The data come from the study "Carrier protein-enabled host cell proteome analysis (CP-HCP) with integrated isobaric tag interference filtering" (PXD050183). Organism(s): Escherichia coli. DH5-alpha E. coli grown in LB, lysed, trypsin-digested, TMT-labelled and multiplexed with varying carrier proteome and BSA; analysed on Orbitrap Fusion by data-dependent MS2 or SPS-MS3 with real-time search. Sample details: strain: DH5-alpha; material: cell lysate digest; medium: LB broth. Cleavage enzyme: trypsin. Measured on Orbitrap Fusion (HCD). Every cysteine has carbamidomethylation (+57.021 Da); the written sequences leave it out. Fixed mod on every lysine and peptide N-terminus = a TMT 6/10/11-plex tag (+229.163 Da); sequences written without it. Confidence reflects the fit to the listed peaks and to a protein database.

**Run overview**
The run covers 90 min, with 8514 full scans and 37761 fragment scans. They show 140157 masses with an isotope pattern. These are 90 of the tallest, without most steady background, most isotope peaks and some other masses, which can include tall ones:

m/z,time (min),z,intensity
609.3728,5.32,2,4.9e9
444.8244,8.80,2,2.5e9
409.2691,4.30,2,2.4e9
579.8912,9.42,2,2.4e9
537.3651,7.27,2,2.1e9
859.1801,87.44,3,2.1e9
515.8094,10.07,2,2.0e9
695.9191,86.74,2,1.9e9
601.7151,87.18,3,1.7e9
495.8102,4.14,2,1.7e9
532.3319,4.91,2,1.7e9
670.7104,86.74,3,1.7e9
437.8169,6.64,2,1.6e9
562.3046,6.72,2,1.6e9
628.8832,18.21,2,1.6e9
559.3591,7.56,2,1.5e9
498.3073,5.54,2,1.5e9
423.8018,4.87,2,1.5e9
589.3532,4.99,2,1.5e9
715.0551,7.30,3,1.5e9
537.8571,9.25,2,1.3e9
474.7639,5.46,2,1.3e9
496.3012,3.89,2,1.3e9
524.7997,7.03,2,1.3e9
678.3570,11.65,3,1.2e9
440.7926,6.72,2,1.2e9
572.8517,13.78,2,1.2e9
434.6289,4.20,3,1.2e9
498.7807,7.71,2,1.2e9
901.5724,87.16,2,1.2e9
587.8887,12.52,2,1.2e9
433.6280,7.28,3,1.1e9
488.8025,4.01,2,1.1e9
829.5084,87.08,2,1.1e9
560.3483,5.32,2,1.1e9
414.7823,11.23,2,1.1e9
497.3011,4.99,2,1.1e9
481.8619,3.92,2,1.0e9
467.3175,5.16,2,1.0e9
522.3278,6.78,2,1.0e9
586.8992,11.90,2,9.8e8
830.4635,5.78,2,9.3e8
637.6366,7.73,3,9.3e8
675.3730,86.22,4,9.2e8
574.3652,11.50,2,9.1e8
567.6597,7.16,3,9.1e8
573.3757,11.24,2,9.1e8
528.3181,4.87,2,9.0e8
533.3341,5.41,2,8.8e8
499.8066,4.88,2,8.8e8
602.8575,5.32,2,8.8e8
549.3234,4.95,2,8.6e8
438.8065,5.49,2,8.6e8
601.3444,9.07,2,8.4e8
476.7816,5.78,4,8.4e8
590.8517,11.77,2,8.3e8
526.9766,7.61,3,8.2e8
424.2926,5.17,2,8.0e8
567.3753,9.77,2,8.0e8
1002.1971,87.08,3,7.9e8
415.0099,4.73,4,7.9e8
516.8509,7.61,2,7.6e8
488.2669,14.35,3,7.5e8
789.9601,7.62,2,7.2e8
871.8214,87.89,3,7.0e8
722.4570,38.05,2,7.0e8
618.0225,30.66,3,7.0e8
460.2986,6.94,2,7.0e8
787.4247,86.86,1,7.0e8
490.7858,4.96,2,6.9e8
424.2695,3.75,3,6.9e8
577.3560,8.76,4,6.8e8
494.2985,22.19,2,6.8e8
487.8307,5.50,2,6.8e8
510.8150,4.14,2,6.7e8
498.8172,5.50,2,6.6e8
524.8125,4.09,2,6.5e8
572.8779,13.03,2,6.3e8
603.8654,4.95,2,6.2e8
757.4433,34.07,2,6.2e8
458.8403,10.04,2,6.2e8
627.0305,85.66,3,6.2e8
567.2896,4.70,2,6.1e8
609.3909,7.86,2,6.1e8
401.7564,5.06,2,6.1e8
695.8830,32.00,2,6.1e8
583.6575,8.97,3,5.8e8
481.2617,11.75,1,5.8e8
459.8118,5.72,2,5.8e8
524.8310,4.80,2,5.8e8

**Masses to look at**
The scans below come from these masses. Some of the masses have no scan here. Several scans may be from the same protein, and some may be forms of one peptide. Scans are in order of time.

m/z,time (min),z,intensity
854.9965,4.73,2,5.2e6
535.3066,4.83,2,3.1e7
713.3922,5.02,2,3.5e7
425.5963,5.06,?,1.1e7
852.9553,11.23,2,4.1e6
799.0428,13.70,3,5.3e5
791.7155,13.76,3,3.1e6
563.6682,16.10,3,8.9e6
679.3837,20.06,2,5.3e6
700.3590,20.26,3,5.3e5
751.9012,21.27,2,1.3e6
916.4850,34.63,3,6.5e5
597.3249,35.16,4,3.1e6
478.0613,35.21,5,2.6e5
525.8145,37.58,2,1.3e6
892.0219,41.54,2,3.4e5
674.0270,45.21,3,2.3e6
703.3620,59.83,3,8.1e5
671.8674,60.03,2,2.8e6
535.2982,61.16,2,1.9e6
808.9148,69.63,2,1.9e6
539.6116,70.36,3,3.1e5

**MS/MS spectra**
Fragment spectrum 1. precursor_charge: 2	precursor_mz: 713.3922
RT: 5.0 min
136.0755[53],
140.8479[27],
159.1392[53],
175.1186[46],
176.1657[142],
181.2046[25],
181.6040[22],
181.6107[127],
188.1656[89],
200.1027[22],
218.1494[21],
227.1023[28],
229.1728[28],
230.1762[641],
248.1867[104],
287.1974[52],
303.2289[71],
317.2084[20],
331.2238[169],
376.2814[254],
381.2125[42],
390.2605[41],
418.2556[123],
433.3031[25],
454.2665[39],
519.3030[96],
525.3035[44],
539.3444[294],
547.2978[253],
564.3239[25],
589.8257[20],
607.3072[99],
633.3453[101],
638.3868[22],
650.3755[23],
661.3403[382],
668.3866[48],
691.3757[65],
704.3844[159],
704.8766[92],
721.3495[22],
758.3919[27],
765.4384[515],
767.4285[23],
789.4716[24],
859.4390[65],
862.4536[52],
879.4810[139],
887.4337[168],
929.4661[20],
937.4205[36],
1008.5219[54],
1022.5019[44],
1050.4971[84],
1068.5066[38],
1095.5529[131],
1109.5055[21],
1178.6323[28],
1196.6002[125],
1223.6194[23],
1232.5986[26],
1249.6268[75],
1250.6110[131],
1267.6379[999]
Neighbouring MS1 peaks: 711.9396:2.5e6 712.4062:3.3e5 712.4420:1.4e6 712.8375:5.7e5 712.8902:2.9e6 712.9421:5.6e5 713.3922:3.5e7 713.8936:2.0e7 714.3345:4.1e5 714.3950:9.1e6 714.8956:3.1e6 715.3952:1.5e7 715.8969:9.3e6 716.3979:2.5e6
What each peak is: 376.2814 = y1+ +K, 539.3444 = y2+ +Y, 668.3866 = y3+ +E, 765.4384 = y4+ +P, 879.4810 = y5+ +N, 1008.5219 = y6+ +E, 1095.5529 = y7+ +S, 331.2238 = b1+ +T, 418.2556 = b2+ +S, 547.2978 = b3+ +E, 661.3403 = b4+ +N, 758.3919 = b5+ +P, 887.4337 = b6+ +E, 1050.4971 = b7+ +Y, 650.3755 = y3-H2O+, 862.4536 = y5-NH3+, 303.2289 = a1+, 390.2605 = a2+, 519.3030 = a3+, 633.3453 = a4+, 859.4390 = a6+, 1022.5019 = a7+, 704.3844 = precursor-H2O++, 704.8766 = precursor-NH3++, 227.1023 = internal PE, 136.0755 = immonium Y
Peptide: TSENPEYK (prob. 99%)

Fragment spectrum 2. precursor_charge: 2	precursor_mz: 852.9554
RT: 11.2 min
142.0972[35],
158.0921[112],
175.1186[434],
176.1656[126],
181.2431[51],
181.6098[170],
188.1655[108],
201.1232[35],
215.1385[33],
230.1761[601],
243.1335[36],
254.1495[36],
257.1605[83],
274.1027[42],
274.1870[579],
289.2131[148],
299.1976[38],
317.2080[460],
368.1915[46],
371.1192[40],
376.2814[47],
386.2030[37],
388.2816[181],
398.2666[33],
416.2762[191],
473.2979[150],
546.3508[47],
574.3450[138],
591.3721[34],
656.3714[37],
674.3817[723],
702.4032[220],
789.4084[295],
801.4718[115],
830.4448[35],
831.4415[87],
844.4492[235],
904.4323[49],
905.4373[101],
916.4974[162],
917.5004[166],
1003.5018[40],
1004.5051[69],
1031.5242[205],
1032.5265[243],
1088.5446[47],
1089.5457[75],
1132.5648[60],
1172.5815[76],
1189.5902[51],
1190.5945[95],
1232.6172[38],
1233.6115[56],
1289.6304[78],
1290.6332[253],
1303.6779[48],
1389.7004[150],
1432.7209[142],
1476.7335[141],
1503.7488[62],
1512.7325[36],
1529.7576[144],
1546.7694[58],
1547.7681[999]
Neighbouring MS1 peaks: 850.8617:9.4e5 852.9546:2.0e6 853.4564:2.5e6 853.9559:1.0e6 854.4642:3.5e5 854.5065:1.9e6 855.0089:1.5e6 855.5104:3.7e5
What each peak is: 175.1186 = y1+ +R, 274.1870 = y2+ +V, 674.3817 = y6+, 789.4084 = y7+ +D, 904.4323 = y8+ +D, 1003.5018 = y9+ +V, 1232.6172 = y11+ +TQ, 1289.6304 = y12+ +G, 317.2080 = b1+ +S, 416.2762 = b2+ +V, 473.2979 = b3+ +G, 574.3450 = b4+ +T, 702.4032 = b5+ +Q, 801.4718 = b6+ +V, 916.4974 = b7+ +D, 1031.5242 = b8+ +D, 1088.5446 = b9+ +G, 1189.5902 = b10+ +T, 158.0921 = y1-NH3+, 257.1605 = y2-NH3+, 386.2030 = y3-NH3+, 656.3714 = y6-H2O+, 398.2666 = b2-H2O+, 1172.5815 = b10-NH3+, 289.2131 = a1+, 388.2816 = a2+, 844.4492 = precursor-NH3++, 215.1385 = internal TL, 243.1335 = internal LE, 274.1027 = internal DGT, 917.5004 = b7+ iso1, 1032.5265 = b8+ iso1, 1233.6115 = y11+ iso1
Peptide: SVGTQVDDGTLEVR (prob. 99%)

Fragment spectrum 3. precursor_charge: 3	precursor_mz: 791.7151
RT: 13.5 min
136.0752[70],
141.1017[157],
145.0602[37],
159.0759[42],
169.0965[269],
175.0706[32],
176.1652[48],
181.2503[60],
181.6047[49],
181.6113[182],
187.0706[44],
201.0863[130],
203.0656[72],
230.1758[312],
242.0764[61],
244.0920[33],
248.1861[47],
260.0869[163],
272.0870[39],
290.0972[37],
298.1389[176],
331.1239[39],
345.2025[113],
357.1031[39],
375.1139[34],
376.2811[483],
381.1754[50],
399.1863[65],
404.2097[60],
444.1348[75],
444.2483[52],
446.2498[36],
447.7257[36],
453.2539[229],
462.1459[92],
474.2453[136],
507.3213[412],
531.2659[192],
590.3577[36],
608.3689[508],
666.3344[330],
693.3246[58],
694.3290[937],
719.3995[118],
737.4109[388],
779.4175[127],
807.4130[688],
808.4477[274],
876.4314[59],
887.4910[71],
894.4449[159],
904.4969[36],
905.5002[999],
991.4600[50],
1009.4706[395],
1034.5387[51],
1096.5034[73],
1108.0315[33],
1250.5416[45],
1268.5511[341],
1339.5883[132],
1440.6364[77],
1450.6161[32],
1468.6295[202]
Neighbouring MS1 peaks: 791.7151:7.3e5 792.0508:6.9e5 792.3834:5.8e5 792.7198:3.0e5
What each peak is: 376.2811 = y1+ +K, 507.3213 = y2+ +M, 608.3689 = y3+ +T, 737.4109 = y4+ +E, 808.4477 = y5+ +A, 905.5002 = y6+ +P, 453.2539 = y6++, 1034.5387 = y7+ +E, 345.2025 = b1+ +D, 474.2453 = b2+ +E, 531.2659 = b3+ +G, 694.3290 = b4+ +Y, 807.4130 = b5+ +I, 894.4449 = b6+ +S, 1009.4706 = b7+ +D, 1096.5034 = b8+ +S, 1268.5511 = b10+ +GD, 1339.5883 = b11+ +A, 1468.6295 = b12+ +E, 590.3577 = y3-H2O+, 719.3995 = y4-H2O+, 887.4910 = y6-H2O+, 444.2483 = y6-H2O++, 876.4314 = b6-H2O+, 991.4600 = b7-H2O+, 1250.5416 = b10-H2O+, 1450.6161 = b12-H2O+, 446.2498 = a2+, 666.3344 = a4+, 779.4175 = a5+, 1440.6364 = a12+, 141.1017 = internal PA-CO, 145.0602 = internal SG, 159.0759 = internal EG-CO, 169.0965 = internal PA, 175.0706 = internal SD-CO, 187.0706 = internal EG, 201.0863 = internal AE, 203.0656 = internal SD, 242.0764 = internal DSG-H2O, 244.0920 = internal GDA, 260.0869 = internal DSG, 272.0870 = internal SDS-H2O, 290.0972 = internal SDS, 298.1389 = internal AEP, 331.1239 = internal SGDA, 375.1139 = internal DSGD, 399.1863 = internal PAET, 136.0752 = immonium Y
Peptide: DEGYISDSGDAEPAETMK (prob. 99%)

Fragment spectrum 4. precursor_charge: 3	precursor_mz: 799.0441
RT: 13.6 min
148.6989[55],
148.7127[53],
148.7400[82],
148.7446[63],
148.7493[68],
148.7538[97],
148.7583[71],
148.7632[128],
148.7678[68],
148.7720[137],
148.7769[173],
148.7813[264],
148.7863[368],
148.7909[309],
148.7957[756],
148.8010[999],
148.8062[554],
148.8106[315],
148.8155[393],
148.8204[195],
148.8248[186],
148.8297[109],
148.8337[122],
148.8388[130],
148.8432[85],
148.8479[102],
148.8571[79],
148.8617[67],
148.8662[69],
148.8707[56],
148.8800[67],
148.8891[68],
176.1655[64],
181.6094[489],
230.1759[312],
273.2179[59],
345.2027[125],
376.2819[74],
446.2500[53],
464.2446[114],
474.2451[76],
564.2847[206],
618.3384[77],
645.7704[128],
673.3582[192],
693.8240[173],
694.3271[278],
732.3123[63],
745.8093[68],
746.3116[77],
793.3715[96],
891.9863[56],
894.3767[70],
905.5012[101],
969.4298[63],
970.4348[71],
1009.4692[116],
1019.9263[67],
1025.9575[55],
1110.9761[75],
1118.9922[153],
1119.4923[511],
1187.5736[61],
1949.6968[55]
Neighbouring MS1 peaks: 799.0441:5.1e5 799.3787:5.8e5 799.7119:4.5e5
What each peak is: 376.2819 = y1+ +K, 905.5012 = y6+, 564.2847 = y8++ +AE[+21.9819], 693.8240 = y11++ +SGD, 1025.9575 = y17++, 345.2027 = b1+ +D, 474.2451 = b2+ +E, 694.3271 = b4+ +GY, 1009.4692 = b7+ +ISD, 446.2500 = a2+, 793.3715 = precursor-NH3+++
Peptide: DEGYISDSGDAEPAETMK with a sodium ion in place of a proton (+21.982 Da); the site is not settled (prob. 40%)

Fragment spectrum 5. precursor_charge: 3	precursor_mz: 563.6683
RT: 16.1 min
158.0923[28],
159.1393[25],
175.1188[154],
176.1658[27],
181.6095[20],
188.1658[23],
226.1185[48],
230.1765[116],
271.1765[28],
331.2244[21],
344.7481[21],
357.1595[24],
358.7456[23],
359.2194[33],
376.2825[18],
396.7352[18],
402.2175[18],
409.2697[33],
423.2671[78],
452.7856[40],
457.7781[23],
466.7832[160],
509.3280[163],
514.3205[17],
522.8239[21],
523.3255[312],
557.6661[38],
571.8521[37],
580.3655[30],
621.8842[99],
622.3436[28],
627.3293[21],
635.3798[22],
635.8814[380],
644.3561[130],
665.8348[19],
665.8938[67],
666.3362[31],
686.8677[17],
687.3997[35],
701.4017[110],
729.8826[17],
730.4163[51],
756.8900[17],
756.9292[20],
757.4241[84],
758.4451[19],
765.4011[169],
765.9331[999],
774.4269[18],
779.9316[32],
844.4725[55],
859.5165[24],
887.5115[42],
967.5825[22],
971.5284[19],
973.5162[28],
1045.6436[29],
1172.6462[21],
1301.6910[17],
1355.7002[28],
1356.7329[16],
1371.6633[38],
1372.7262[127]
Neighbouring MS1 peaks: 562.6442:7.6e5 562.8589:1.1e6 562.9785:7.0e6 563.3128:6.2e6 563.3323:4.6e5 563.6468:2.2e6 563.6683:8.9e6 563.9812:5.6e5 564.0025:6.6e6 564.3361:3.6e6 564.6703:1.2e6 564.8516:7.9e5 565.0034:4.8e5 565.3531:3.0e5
What each peak is: 175.1188 = y1+ +R, 644.3561 = y5+, 757.4241 = y6+ +L, 844.4725 = y7+ +S, 973.5162 = y8+ +E, 665.8938 = y9++ +K, 359.2194 = b1+ +E, 358.7456 = b2++ +K, 423.2671 = b3++ +E, 466.7832 = b4++ +S, 1045.6436 = b5+ +L, 523.3255 = b5++, 571.8521 = b6++ +P, 635.8814 = b7++ +Q, 701.4017 = b8++ +M, 158.0923 = y1-NH3+, 271.1765 = y2-NH3+, 402.2175 = y3-NH3+, 627.3293 = y5-NH3+, 457.7781 = b4-H2O++, 514.3205 = b5-H2O++, 331.2244 = a1+, 557.6661 = precursor-H2O+++
Peptide: EKESLPQMLR (prob. 99%)

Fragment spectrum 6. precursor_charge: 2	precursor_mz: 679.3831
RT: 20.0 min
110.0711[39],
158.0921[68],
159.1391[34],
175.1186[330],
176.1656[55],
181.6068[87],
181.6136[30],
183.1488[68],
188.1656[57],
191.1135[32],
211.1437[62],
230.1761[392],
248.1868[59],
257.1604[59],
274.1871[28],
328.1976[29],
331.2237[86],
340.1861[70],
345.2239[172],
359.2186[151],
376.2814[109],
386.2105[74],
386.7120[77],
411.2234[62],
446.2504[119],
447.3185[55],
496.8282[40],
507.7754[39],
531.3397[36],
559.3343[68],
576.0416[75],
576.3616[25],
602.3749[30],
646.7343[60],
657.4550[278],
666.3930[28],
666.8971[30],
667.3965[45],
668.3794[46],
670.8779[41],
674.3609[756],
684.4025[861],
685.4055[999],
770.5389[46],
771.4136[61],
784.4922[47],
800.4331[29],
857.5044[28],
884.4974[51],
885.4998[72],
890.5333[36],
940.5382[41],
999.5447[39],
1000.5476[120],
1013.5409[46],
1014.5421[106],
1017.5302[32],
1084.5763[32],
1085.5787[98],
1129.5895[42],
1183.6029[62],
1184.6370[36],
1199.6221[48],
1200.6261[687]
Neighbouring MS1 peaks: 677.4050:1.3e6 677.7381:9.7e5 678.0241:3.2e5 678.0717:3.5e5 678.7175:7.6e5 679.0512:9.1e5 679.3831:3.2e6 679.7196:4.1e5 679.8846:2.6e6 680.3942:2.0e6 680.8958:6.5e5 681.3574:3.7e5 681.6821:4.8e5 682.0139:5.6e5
What each peak is: 175.1186 = y1+ +R, 274.1871 = y2+ +V, 345.2239 = y3+ +A, 684.4025 = y6+ +PIE, 999.5447 = y9+ +SID, 359.2186 = b1+ +E, 446.2504 = b2+ +S, 559.3343 = b3+ +I, 674.3609 = b4+ +D, 771.4136 = b5+ +P, 884.4974 = b6+ +I, 1013.5409 = b7+ +E, 1084.5763 = b8+ +A, 158.0921 = y1-NH3+, 257.1604 = y2-NH3+, 328.1976 = y3-NH3+, 666.3930 = y6-H2O+, 331.2237 = a1+, 531.3397 = a3+, 670.8779 = precursor-NH3++, 183.1488 = internal PI-CO, 211.1437 = internal PI, 340.1861 = internal PIE, 411.2234 = internal PIEA
Peptide: ESIDPIEAVR (prob. 99%)

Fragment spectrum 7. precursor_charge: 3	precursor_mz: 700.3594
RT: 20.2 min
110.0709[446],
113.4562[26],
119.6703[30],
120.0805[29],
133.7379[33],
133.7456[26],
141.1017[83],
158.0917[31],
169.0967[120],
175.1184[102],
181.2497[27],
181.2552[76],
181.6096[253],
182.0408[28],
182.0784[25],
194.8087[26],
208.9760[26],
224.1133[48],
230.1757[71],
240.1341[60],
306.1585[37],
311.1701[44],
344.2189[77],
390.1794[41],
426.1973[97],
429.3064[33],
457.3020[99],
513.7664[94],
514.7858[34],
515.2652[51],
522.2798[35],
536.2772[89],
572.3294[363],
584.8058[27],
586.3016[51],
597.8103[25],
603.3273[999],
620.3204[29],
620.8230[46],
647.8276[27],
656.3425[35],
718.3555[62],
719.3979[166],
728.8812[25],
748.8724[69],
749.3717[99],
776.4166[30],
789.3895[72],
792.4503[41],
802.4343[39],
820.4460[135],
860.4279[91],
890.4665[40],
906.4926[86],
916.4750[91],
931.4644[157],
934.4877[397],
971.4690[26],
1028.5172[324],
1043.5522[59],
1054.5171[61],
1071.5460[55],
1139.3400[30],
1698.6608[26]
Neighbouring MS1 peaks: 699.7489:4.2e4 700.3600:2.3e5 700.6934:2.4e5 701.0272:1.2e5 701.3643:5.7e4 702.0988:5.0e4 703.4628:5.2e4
What each peak is: 175.1184 = y1+ +R, 306.1585 = y2+ +M, 603.3273 = y5+ +PVT, 718.3555 = y6+ +D, 789.3895 = y7+ +A, 860.4279 = y8+ +A, 931.4644 = y9+ +A, 1028.5172 = y10+ +P, 344.2189 = b1+ +N, 457.3020 = b2+ +I, 572.3294 = b3+ +D, 719.3979 = b4+ +F, 820.4460 = b5+ +T, 934.4877 = b6+ +N, 1071.5460 = b7+ +H, 536.2772 = b7++, 584.8058 = b8++ +P, 620.3204 = b9++ +A, 748.8724 = b12++ +AAD, 158.0917 = y1-NH3+, 390.1794 = y3-NH3+, 586.3016 = y5-NH3+, 802.4343 = b5-H2O+, 916.4750 = b6-H2O+, 1054.5171 = b7-NH3+, 429.3064 = a2+, 792.4503 = a5+, 906.4926 = a6+, 1043.5522 = a7+, 141.1017 = internal PA-CO, 169.0967 = internal PA, 240.1341 = internal PAA, 311.1701 = internal PAAA, 426.1973 = internal PAAAD, 110.0709 = immonium H, 120.0805 = immonium F, 749.3717 = b12++ iso1
Peptide: NIDFTNHPAAADPVTMR (prob. 99%)

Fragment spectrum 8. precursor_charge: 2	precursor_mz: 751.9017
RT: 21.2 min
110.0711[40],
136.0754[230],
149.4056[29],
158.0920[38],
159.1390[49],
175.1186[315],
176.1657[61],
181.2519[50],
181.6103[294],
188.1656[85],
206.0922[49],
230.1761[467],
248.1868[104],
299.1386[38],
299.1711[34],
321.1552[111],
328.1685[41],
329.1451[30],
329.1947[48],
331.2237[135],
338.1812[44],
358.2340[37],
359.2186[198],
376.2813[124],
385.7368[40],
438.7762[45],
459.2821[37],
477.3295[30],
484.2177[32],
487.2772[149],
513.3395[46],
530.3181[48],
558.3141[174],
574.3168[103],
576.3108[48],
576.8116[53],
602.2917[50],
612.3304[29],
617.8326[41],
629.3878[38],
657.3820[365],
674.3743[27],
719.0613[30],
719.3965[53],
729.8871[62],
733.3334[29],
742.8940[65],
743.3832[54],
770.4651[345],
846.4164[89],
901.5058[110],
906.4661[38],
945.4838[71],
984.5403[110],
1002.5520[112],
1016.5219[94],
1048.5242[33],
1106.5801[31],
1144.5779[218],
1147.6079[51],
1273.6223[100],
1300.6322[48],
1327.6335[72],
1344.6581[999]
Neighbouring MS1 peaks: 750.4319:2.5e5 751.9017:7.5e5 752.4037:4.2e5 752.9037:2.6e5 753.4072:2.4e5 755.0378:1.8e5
What each peak is: 175.1186 = y1+ +R, 338.1812 = y2+ +Y, 602.2917 = y4+ +TY, 733.3334 = y5+ +M, 846.4164 = y6+ +L, 945.4838 = y7+ +V, 1016.5219 = y8+ +A, 1144.5779 = y9+ +Q, 359.2186 = b1+ +E, 487.2772 = b2+ +Q, 558.3141 = b3+ +A, 657.3820 = b4+ +V, 770.4651 = b5+ +L, 901.5058 = b6+ +M, 1002.5520 = b7+ +T, 158.0920 = y1-NH3+, 321.1552 = y2-NH3+, 484.2177 = y3-NH3+, 984.5403 = b7-H2O+, 1147.6079 = b8-H2O+, 331.2237 = a1+, 459.2821 = a2+, 530.3181 = a3+, 742.8940 = precursor-H2O++, 743.3832 = precursor-NH3++, 299.1711 = internal QAV, 136.0754 = immonium Y
Peptide: EQAVLMTYYR (prob. 99%)

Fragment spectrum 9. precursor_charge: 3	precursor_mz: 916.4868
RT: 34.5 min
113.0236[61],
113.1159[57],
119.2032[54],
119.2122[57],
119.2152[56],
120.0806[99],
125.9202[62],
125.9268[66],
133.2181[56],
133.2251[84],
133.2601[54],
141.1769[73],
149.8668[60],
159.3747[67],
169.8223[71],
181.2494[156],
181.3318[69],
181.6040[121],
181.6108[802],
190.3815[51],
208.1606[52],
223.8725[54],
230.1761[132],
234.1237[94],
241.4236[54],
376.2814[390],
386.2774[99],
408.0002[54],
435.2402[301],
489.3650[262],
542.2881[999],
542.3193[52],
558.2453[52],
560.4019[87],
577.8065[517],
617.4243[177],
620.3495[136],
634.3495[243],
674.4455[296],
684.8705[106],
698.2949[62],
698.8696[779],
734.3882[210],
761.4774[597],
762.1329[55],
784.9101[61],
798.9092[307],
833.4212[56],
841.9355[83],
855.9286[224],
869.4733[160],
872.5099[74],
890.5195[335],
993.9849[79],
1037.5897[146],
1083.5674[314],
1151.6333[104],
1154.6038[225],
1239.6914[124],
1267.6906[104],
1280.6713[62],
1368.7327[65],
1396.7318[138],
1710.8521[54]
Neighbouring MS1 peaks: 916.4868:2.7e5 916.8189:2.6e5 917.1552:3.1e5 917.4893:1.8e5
What each peak is: 376.2814 = y1+ +K, 489.3650 = y2+ +L, 560.4019 = y3+ +A, 617.4243 = y4+ +G, 674.4455 = y5+ +G, 761.4774 = y6+ +S, 890.5195 = y7+ +E, 1037.5897 = y8+ +F, 1151.6333 = y9+ +N, 1280.6713 = y10+ +E, 386.2774 = b1+ +R, 869.4733 = b6+, 435.2402 = b6++, 1083.5674 = b8+ +VD, 542.2881 = b8++, 1154.6038 = b9+ +A, 577.8065 = b9++, 1267.6906 = b10+ +I, 634.3495 = b10++, 1396.7318 = b11+ +E, 698.8696 = b11++, 734.3882 = b12++ +A, 798.9092 = b13++ +E, 1710.8521 = b14+ +N, 855.9286 = b14++, 993.9849 = b16++ +FE, 872.5099 = y7-H2O+, 1239.6914 = a10+, 1368.7327 = a11+, 120.0806 = immonium F
Peptide: RPPSSDVDAIEAENFESGGALK (prob. 99%)

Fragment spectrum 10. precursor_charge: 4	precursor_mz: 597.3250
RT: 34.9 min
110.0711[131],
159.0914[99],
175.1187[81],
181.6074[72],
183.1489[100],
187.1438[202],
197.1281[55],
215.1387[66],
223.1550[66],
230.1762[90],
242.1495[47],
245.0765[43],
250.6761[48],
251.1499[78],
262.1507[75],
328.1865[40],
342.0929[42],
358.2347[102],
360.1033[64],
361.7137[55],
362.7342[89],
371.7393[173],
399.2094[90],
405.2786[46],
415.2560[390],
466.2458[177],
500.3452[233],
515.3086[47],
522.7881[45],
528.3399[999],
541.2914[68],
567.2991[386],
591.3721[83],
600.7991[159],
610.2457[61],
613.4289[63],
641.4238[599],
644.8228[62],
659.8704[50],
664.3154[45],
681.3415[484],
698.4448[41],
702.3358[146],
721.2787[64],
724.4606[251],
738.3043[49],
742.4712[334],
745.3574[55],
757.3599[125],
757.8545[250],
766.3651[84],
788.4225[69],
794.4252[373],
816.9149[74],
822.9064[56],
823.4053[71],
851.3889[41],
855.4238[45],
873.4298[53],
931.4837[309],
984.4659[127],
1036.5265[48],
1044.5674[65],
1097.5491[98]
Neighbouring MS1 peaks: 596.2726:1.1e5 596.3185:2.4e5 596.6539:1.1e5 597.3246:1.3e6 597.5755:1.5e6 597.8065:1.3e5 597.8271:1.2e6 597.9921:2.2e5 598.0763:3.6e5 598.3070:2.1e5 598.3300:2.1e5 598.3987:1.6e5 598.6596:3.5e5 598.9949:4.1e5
What each peak is: 175.1187 = y1+ +R, 262.1507 = y2+ +S, 399.2094 = y3+ +H, 567.2991 = y5+ +PA, 681.3415 = y6+ +N, 794.4252 = y7+ +I, 931.4837 = y8+ +H, 466.2458 = y8++, 1044.5674 = y9+ +L, 522.7881 = y9++, 644.8228 = y11++ +DE, 702.3358 = y12++ +D, 766.3651 = y13++ +Q, 822.9064 = y14++ +L, 873.4298 = y15++ +T, 641.4238 = b4+, 742.4712 = b5+ +T, 664.3154 = y6-NH3+, 757.3599 = y13-H2O++, 757.8545 = y13-NH3++, 724.4606 = b5-H2O+, 187.1438 = internal IT-CO, 197.1281 = internal IT-H2O, 215.1387 = internal IT, 223.1550 = internal LH-CO, 242.1495 = internal LQ, 245.0765 = internal DE, 251.1499 = internal LH, 342.0929 = internal DDE-H2O, 360.1033 = internal DDE, 110.0711 = immonium H, 823.4053 = y14++ iso1
Peptide: QGLITLQDDELHINPAHSR (prob. 99%)

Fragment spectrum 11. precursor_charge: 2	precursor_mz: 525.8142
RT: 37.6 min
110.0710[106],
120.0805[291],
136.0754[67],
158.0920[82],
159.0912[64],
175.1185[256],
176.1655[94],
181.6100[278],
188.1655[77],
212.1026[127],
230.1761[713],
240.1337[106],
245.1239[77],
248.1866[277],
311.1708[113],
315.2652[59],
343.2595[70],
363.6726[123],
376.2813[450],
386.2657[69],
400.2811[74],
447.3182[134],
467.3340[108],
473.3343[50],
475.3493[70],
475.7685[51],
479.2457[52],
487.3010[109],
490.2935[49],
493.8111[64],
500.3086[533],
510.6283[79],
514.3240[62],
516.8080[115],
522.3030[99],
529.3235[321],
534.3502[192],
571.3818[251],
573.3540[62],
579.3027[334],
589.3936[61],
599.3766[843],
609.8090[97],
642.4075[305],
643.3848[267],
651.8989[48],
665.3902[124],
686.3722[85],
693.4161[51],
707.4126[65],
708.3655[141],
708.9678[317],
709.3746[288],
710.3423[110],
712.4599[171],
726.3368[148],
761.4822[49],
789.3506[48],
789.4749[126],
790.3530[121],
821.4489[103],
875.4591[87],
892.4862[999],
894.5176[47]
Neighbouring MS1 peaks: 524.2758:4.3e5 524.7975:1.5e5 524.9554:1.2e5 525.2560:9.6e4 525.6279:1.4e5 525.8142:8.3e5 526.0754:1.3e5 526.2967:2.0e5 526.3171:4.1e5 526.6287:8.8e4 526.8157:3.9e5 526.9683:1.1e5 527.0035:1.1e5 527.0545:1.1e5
What each peak is: 175.1185 = y1+ +R, 522.3030 = y4+ +LFS, 708.3655 = y6+ +GE, 343.2595 = b1+ +L, 400.2811 = b2+ +G, 529.3235 = b3+ +E, 642.4075 = b4+ +L, 789.4749 = b5+ +F, 158.0920 = y1-NH3+, 245.1239 = y2-NH3+, 315.2652 = a1+, 761.4822 = a5+, 516.8080 = precursor-H2O++, 120.0805 = immonium F
Peptide: LGELFSR (prob. 95%)

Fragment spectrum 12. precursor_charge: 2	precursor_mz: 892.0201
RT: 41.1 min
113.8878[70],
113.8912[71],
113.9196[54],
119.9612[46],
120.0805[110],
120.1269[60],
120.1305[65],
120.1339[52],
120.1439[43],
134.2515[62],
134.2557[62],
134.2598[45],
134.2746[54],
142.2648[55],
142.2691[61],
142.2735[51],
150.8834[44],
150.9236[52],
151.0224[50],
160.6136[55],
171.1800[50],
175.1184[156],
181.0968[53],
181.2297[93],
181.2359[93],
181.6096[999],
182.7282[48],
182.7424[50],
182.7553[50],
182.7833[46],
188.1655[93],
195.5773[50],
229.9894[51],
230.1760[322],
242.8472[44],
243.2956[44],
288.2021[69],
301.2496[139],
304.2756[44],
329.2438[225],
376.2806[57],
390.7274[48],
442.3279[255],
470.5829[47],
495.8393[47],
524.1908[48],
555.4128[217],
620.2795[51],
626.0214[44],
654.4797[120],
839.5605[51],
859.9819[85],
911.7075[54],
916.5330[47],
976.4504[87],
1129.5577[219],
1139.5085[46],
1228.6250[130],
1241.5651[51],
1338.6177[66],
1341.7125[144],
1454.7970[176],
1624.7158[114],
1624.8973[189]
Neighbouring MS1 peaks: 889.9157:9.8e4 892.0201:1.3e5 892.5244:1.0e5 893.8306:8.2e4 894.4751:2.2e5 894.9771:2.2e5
What each peak is: 175.1184 = y1+ +R, 1129.5577 = y11+, 1228.6250 = y12+ +V, 1341.7125 = y13+ +L, 1454.7970 = y14+ +L, 329.2438 = b1+ +V, 442.3279 = b2+ +L, 555.4128 = b3+ +L, 654.4797 = b4+ +V, 839.5605 = b6+ +GQ, 301.2496 = a1+
Peptide: VLLVGQSPNAELSAR (prob. 90%)

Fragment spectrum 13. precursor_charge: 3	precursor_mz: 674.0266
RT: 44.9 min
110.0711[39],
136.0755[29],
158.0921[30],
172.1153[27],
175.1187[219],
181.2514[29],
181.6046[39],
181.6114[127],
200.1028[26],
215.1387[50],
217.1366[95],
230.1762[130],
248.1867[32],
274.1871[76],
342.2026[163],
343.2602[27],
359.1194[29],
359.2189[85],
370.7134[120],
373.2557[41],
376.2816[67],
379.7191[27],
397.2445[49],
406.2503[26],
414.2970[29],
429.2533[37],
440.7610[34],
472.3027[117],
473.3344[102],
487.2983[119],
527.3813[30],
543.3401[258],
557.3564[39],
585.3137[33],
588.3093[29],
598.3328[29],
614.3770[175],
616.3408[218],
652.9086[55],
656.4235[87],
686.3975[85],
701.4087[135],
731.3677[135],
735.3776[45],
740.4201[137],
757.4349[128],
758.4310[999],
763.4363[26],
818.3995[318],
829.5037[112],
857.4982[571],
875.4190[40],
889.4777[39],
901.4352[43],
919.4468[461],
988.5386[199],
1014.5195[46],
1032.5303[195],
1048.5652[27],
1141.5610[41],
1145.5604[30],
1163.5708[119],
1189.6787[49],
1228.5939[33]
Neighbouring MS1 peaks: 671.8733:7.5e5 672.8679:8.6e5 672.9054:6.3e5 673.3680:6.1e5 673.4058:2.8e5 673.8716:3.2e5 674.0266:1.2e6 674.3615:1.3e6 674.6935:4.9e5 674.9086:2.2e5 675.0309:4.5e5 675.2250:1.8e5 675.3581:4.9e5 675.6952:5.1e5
What each peak is: 175.1187 = y1+ +R, 274.1871 = y2+ +V, 373.2557 = y3+ +V, 487.2983 = y4+ +N, 616.3408 = y5+ +E, 731.3677 = y6+ +D, 818.3995 = y7+ +S, 919.4468 = y8+ +T, 1032.5303 = y9+ +L, 1163.5708 = y10+ +M, 614.3770 = b4+, 701.4087 = b5+ +S, 758.4310 = b6+ +G, 857.4982 = b7+ +V, 988.5386 = b8+ +M, 158.0921 = y1-NH3+, 598.3328 = y5-H2O+, 901.4352 = y8-H2O+, 1014.5195 = y9-H2O+, 1145.5604 = y10-H2O+, 740.4201 = b6-H2O+, 215.1387 = internal LT, 359.1194 = internal DEN
Peptide: ELAASGVMLTSDENVVR (prob. 99%)

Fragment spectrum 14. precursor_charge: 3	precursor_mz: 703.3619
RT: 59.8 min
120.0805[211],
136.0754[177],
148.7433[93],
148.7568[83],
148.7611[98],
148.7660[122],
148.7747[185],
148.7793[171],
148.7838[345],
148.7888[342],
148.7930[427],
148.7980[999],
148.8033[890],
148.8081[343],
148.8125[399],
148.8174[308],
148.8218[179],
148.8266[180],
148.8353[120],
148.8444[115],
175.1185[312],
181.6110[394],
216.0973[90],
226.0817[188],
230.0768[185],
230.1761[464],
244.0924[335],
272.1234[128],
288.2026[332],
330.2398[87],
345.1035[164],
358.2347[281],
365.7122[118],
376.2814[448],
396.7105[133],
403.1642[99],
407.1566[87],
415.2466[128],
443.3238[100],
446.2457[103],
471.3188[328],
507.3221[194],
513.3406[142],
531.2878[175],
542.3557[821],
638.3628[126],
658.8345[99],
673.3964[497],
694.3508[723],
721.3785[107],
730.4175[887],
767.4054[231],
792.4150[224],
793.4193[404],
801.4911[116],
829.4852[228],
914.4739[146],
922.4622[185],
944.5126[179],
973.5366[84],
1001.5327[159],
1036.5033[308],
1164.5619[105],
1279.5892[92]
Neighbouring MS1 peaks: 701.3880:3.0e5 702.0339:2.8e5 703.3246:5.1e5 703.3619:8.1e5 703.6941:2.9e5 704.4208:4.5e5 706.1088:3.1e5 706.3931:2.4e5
What each peak is: 175.1185 = y1+ +R, 288.2026 = y2+ +I, 531.2878 = y4+ +NE, 694.3508 = y5+ +Y, 793.4193 = y6+ +V, 922.4622 = y7+ +E, 1036.5033 = y8+ +N, 1164.5619 = y10+ +GA, 1279.5892 = y11+ +D, 542.3557 = b3+ +QIA, 673.3964 = b4+ +M, 730.4175 = b5+ +G, 829.4852 = b6+ +V, 944.5126 = b7+ +D, 1001.5327 = b8+ +G, 973.5366 = a8+, 244.0924 = internal DGA, 272.1234 = internal GVD, 403.1642 = internal MGVD, 407.1566 = internal YNE, 136.0754 = immonium Y
Peptide: QIAMGVDGANEVYNEIR (prob. 99%)

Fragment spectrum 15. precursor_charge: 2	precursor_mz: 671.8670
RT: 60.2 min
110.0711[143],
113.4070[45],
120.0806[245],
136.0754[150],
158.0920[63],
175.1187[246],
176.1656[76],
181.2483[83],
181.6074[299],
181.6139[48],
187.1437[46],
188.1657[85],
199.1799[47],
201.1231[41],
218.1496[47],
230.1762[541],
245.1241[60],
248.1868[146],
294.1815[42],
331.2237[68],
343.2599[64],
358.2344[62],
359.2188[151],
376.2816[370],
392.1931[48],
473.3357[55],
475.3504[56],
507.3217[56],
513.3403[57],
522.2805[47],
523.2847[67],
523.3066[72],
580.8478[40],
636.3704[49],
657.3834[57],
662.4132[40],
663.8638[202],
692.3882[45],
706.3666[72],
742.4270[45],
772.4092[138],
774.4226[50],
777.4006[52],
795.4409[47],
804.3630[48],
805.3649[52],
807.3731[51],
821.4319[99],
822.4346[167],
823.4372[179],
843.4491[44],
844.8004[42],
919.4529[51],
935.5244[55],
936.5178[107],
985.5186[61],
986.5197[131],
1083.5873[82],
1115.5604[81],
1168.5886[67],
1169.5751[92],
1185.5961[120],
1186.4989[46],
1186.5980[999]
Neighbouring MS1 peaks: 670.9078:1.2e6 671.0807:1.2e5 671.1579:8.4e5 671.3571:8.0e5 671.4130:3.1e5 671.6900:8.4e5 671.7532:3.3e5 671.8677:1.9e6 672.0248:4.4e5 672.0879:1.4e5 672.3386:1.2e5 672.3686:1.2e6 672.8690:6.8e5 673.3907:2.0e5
Relative to scan 11, this peptide measures about 292.11 Da heavier. Recurring here: scan 11's y1+. Moved by the same mass: that scan's b2+ to 692.3882 (b4+ here), b3+ to 821.4319 (b5+ here).
What each peak is: 175.1187 = y1+ +R, 359.2188 = b1+ +E, 522.2805 = b2+ +Y, 692.3882 = b4+ +LG, 821.4319 = b5+ +E, 1168.5886 = b8+ +LFS, 158.0920 = y1-NH3+, 245.1241 = y2-NH3+, 392.1931 = y3-NH3+, 331.2237 = a1+, 120.0806 = immonium F, 136.0754 = immonium Y
Peptide: EYLGELFSR (prob. 98%)

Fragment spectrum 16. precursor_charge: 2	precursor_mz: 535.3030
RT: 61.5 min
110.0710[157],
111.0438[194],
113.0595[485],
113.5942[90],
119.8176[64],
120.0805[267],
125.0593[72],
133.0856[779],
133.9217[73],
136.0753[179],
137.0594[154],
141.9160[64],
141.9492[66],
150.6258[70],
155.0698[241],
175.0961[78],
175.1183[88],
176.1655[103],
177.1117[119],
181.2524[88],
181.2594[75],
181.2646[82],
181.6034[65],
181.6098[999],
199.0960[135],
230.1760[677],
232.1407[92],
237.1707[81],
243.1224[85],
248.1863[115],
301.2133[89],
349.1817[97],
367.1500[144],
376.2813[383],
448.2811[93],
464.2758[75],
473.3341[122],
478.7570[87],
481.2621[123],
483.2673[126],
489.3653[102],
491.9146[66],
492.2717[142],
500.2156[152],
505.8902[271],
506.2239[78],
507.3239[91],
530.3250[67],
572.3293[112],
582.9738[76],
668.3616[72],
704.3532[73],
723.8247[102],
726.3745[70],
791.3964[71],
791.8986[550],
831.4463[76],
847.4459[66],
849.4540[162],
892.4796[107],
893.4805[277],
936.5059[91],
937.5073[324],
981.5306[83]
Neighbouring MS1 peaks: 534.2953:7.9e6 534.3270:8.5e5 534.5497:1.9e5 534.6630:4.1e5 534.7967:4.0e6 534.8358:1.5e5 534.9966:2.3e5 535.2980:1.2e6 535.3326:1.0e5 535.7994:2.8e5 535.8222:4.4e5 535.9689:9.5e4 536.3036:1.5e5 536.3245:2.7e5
What each peak is: nothing assigned
Peptide: no confident match

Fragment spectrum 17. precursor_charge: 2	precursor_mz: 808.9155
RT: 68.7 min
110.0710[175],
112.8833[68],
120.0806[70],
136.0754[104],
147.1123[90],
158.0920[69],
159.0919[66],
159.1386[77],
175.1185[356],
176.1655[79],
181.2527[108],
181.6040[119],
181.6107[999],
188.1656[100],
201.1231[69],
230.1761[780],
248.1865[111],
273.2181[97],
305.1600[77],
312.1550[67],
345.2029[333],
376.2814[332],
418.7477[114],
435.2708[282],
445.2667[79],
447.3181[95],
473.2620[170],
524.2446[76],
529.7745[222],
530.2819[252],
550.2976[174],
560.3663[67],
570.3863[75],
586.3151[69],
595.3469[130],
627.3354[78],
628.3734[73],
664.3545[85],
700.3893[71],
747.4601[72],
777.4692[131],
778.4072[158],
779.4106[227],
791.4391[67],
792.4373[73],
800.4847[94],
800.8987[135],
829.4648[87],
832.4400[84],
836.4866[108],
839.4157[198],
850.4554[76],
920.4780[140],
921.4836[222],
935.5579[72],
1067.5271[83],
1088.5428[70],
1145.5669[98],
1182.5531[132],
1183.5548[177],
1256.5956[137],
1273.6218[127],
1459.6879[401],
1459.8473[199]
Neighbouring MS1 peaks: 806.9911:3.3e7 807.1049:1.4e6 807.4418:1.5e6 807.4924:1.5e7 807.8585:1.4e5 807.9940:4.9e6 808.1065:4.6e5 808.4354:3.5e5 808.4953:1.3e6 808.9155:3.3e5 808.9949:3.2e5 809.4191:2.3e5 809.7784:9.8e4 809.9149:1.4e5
What each peak is: 175.1185 = y1+ +R, 435.2708 = y3+ +IF, 550.2976 = y4+ +D, 778.4072 = y6+ +LD, 345.2029 = b1+ +D, 473.2620 = b2+ +Q, 530.2819 = b3+ +G, 627.3354 = b4+ +P, 839.4157 = b6+ +PD, 1067.5271 = b8+ +LD, 1182.5531 = b9+ +D, 158.0920 = y1-NH3+, 305.1600 = y2-NH3+, 445.2667 = a2+, 120.0806 = immonium F, 1183.5548 = b9+ iso1
Peptide: DQGPPDLDDIFR (prob. 99%)

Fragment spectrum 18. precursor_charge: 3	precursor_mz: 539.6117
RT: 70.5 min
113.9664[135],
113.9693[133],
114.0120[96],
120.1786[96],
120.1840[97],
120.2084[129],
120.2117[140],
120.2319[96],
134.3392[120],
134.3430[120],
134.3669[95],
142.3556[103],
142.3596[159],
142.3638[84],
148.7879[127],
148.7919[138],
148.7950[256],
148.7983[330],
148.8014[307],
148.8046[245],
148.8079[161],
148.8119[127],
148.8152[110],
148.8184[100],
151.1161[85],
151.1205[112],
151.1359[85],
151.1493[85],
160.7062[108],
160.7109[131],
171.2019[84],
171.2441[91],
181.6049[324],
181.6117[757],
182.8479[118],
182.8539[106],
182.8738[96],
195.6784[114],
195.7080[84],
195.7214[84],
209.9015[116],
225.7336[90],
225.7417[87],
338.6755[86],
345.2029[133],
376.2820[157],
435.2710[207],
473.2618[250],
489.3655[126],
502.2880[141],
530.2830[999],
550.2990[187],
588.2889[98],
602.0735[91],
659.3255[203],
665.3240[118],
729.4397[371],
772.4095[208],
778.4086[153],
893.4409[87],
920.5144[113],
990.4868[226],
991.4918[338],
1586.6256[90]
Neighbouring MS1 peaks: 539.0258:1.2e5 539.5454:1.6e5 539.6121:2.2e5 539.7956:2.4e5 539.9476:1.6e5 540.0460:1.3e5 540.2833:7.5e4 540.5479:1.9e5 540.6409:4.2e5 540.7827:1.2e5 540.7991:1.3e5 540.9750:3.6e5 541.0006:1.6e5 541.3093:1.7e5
The same neutral mass as scan 17, in a different charge state, but 2 min later. The peaks in common include scan 17's b1+, b2+, b3+, y3+, y4+ and y6+.
What each peak is: 435.2710 = y3+ +IFR, 550.2990 = y4+ +D, 665.3240 = y5+ +D, 778.4086 = y6+ +L, 893.4409 = y7+ +D, 990.4868 = y8+ +P, 345.2029 = b1+ +D, 473.2618 = b2+ +Q, 530.2830 = b3+ +G, 502.2880 = a3+
Peptide: DQGPPDLDDIFR (prob. 99%)

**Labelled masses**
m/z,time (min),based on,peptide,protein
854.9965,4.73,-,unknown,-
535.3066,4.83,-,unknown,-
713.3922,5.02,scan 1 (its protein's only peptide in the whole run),TSENPEYK,gloA (rests on one peptide)
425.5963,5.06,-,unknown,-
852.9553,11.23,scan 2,SVGTQVDDGTLEVR,dolP
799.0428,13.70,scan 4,DEGYISDSGDAEPAETMK with a sodium ion in place of a proton (+21.982 Da); the site is not settled (only a guess),"plsB, if the peptide is right"
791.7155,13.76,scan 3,DEGYISDSGDAEPAETMK,plsB
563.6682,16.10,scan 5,EKESLPQMLR,plsB
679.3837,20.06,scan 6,ESIDPIEAVR,plsB
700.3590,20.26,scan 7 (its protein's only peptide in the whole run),NIDFTNHPAAADPVTMR,yecJ (rests on one peptide)
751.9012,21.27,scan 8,EQAVLMTYYR,plsB
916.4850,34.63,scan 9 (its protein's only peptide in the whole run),RPPSSDVDAIEAENFESGGALK,rpoE (rests on one peptide)
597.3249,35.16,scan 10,QGLITLQDDELHINPAHSR,plsB
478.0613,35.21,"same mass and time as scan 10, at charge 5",QGLITLQDDELHINPAHSR,plsB
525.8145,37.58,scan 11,LGELFSR,plsB
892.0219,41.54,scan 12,VLLVGQSPNAELSAR,dolP
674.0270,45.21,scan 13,ELAASGVMLTSDENVVR,hflK
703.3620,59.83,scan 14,QIAMGVDGANEVYNEIR,dolP
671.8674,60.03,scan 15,EYLGELFSR,plsB
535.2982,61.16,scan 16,unknown,-
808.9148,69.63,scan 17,DQGPPDLDDIFR,hflK
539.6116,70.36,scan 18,DQGPPDLDDIFR,hflK

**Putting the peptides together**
- Scans 2, 12 and 14: 3 peptides of Outer membrane lipoprotein DolP (dolP, P64598). These scans cover residues 40-53, 79-93 and 96-112 of its 191 residues.
- Scans 3, 5, 6, 8, 10, 11 and 15: 7 peptides of Glycerol-3-phosphate acyltransferase (plsB, P0A7A7). These scans cover residues 368-376, 445-454, 488-497, 601-610, 676-694 and 765-782 of its 807 residues. Scan 4 may belong here too.
- Scans 13, 17 and 18: 2 peptides of Protein HflK (hflK, P0ABC8). These scans cover residues 35-46 and 142-158 of its 419 residues.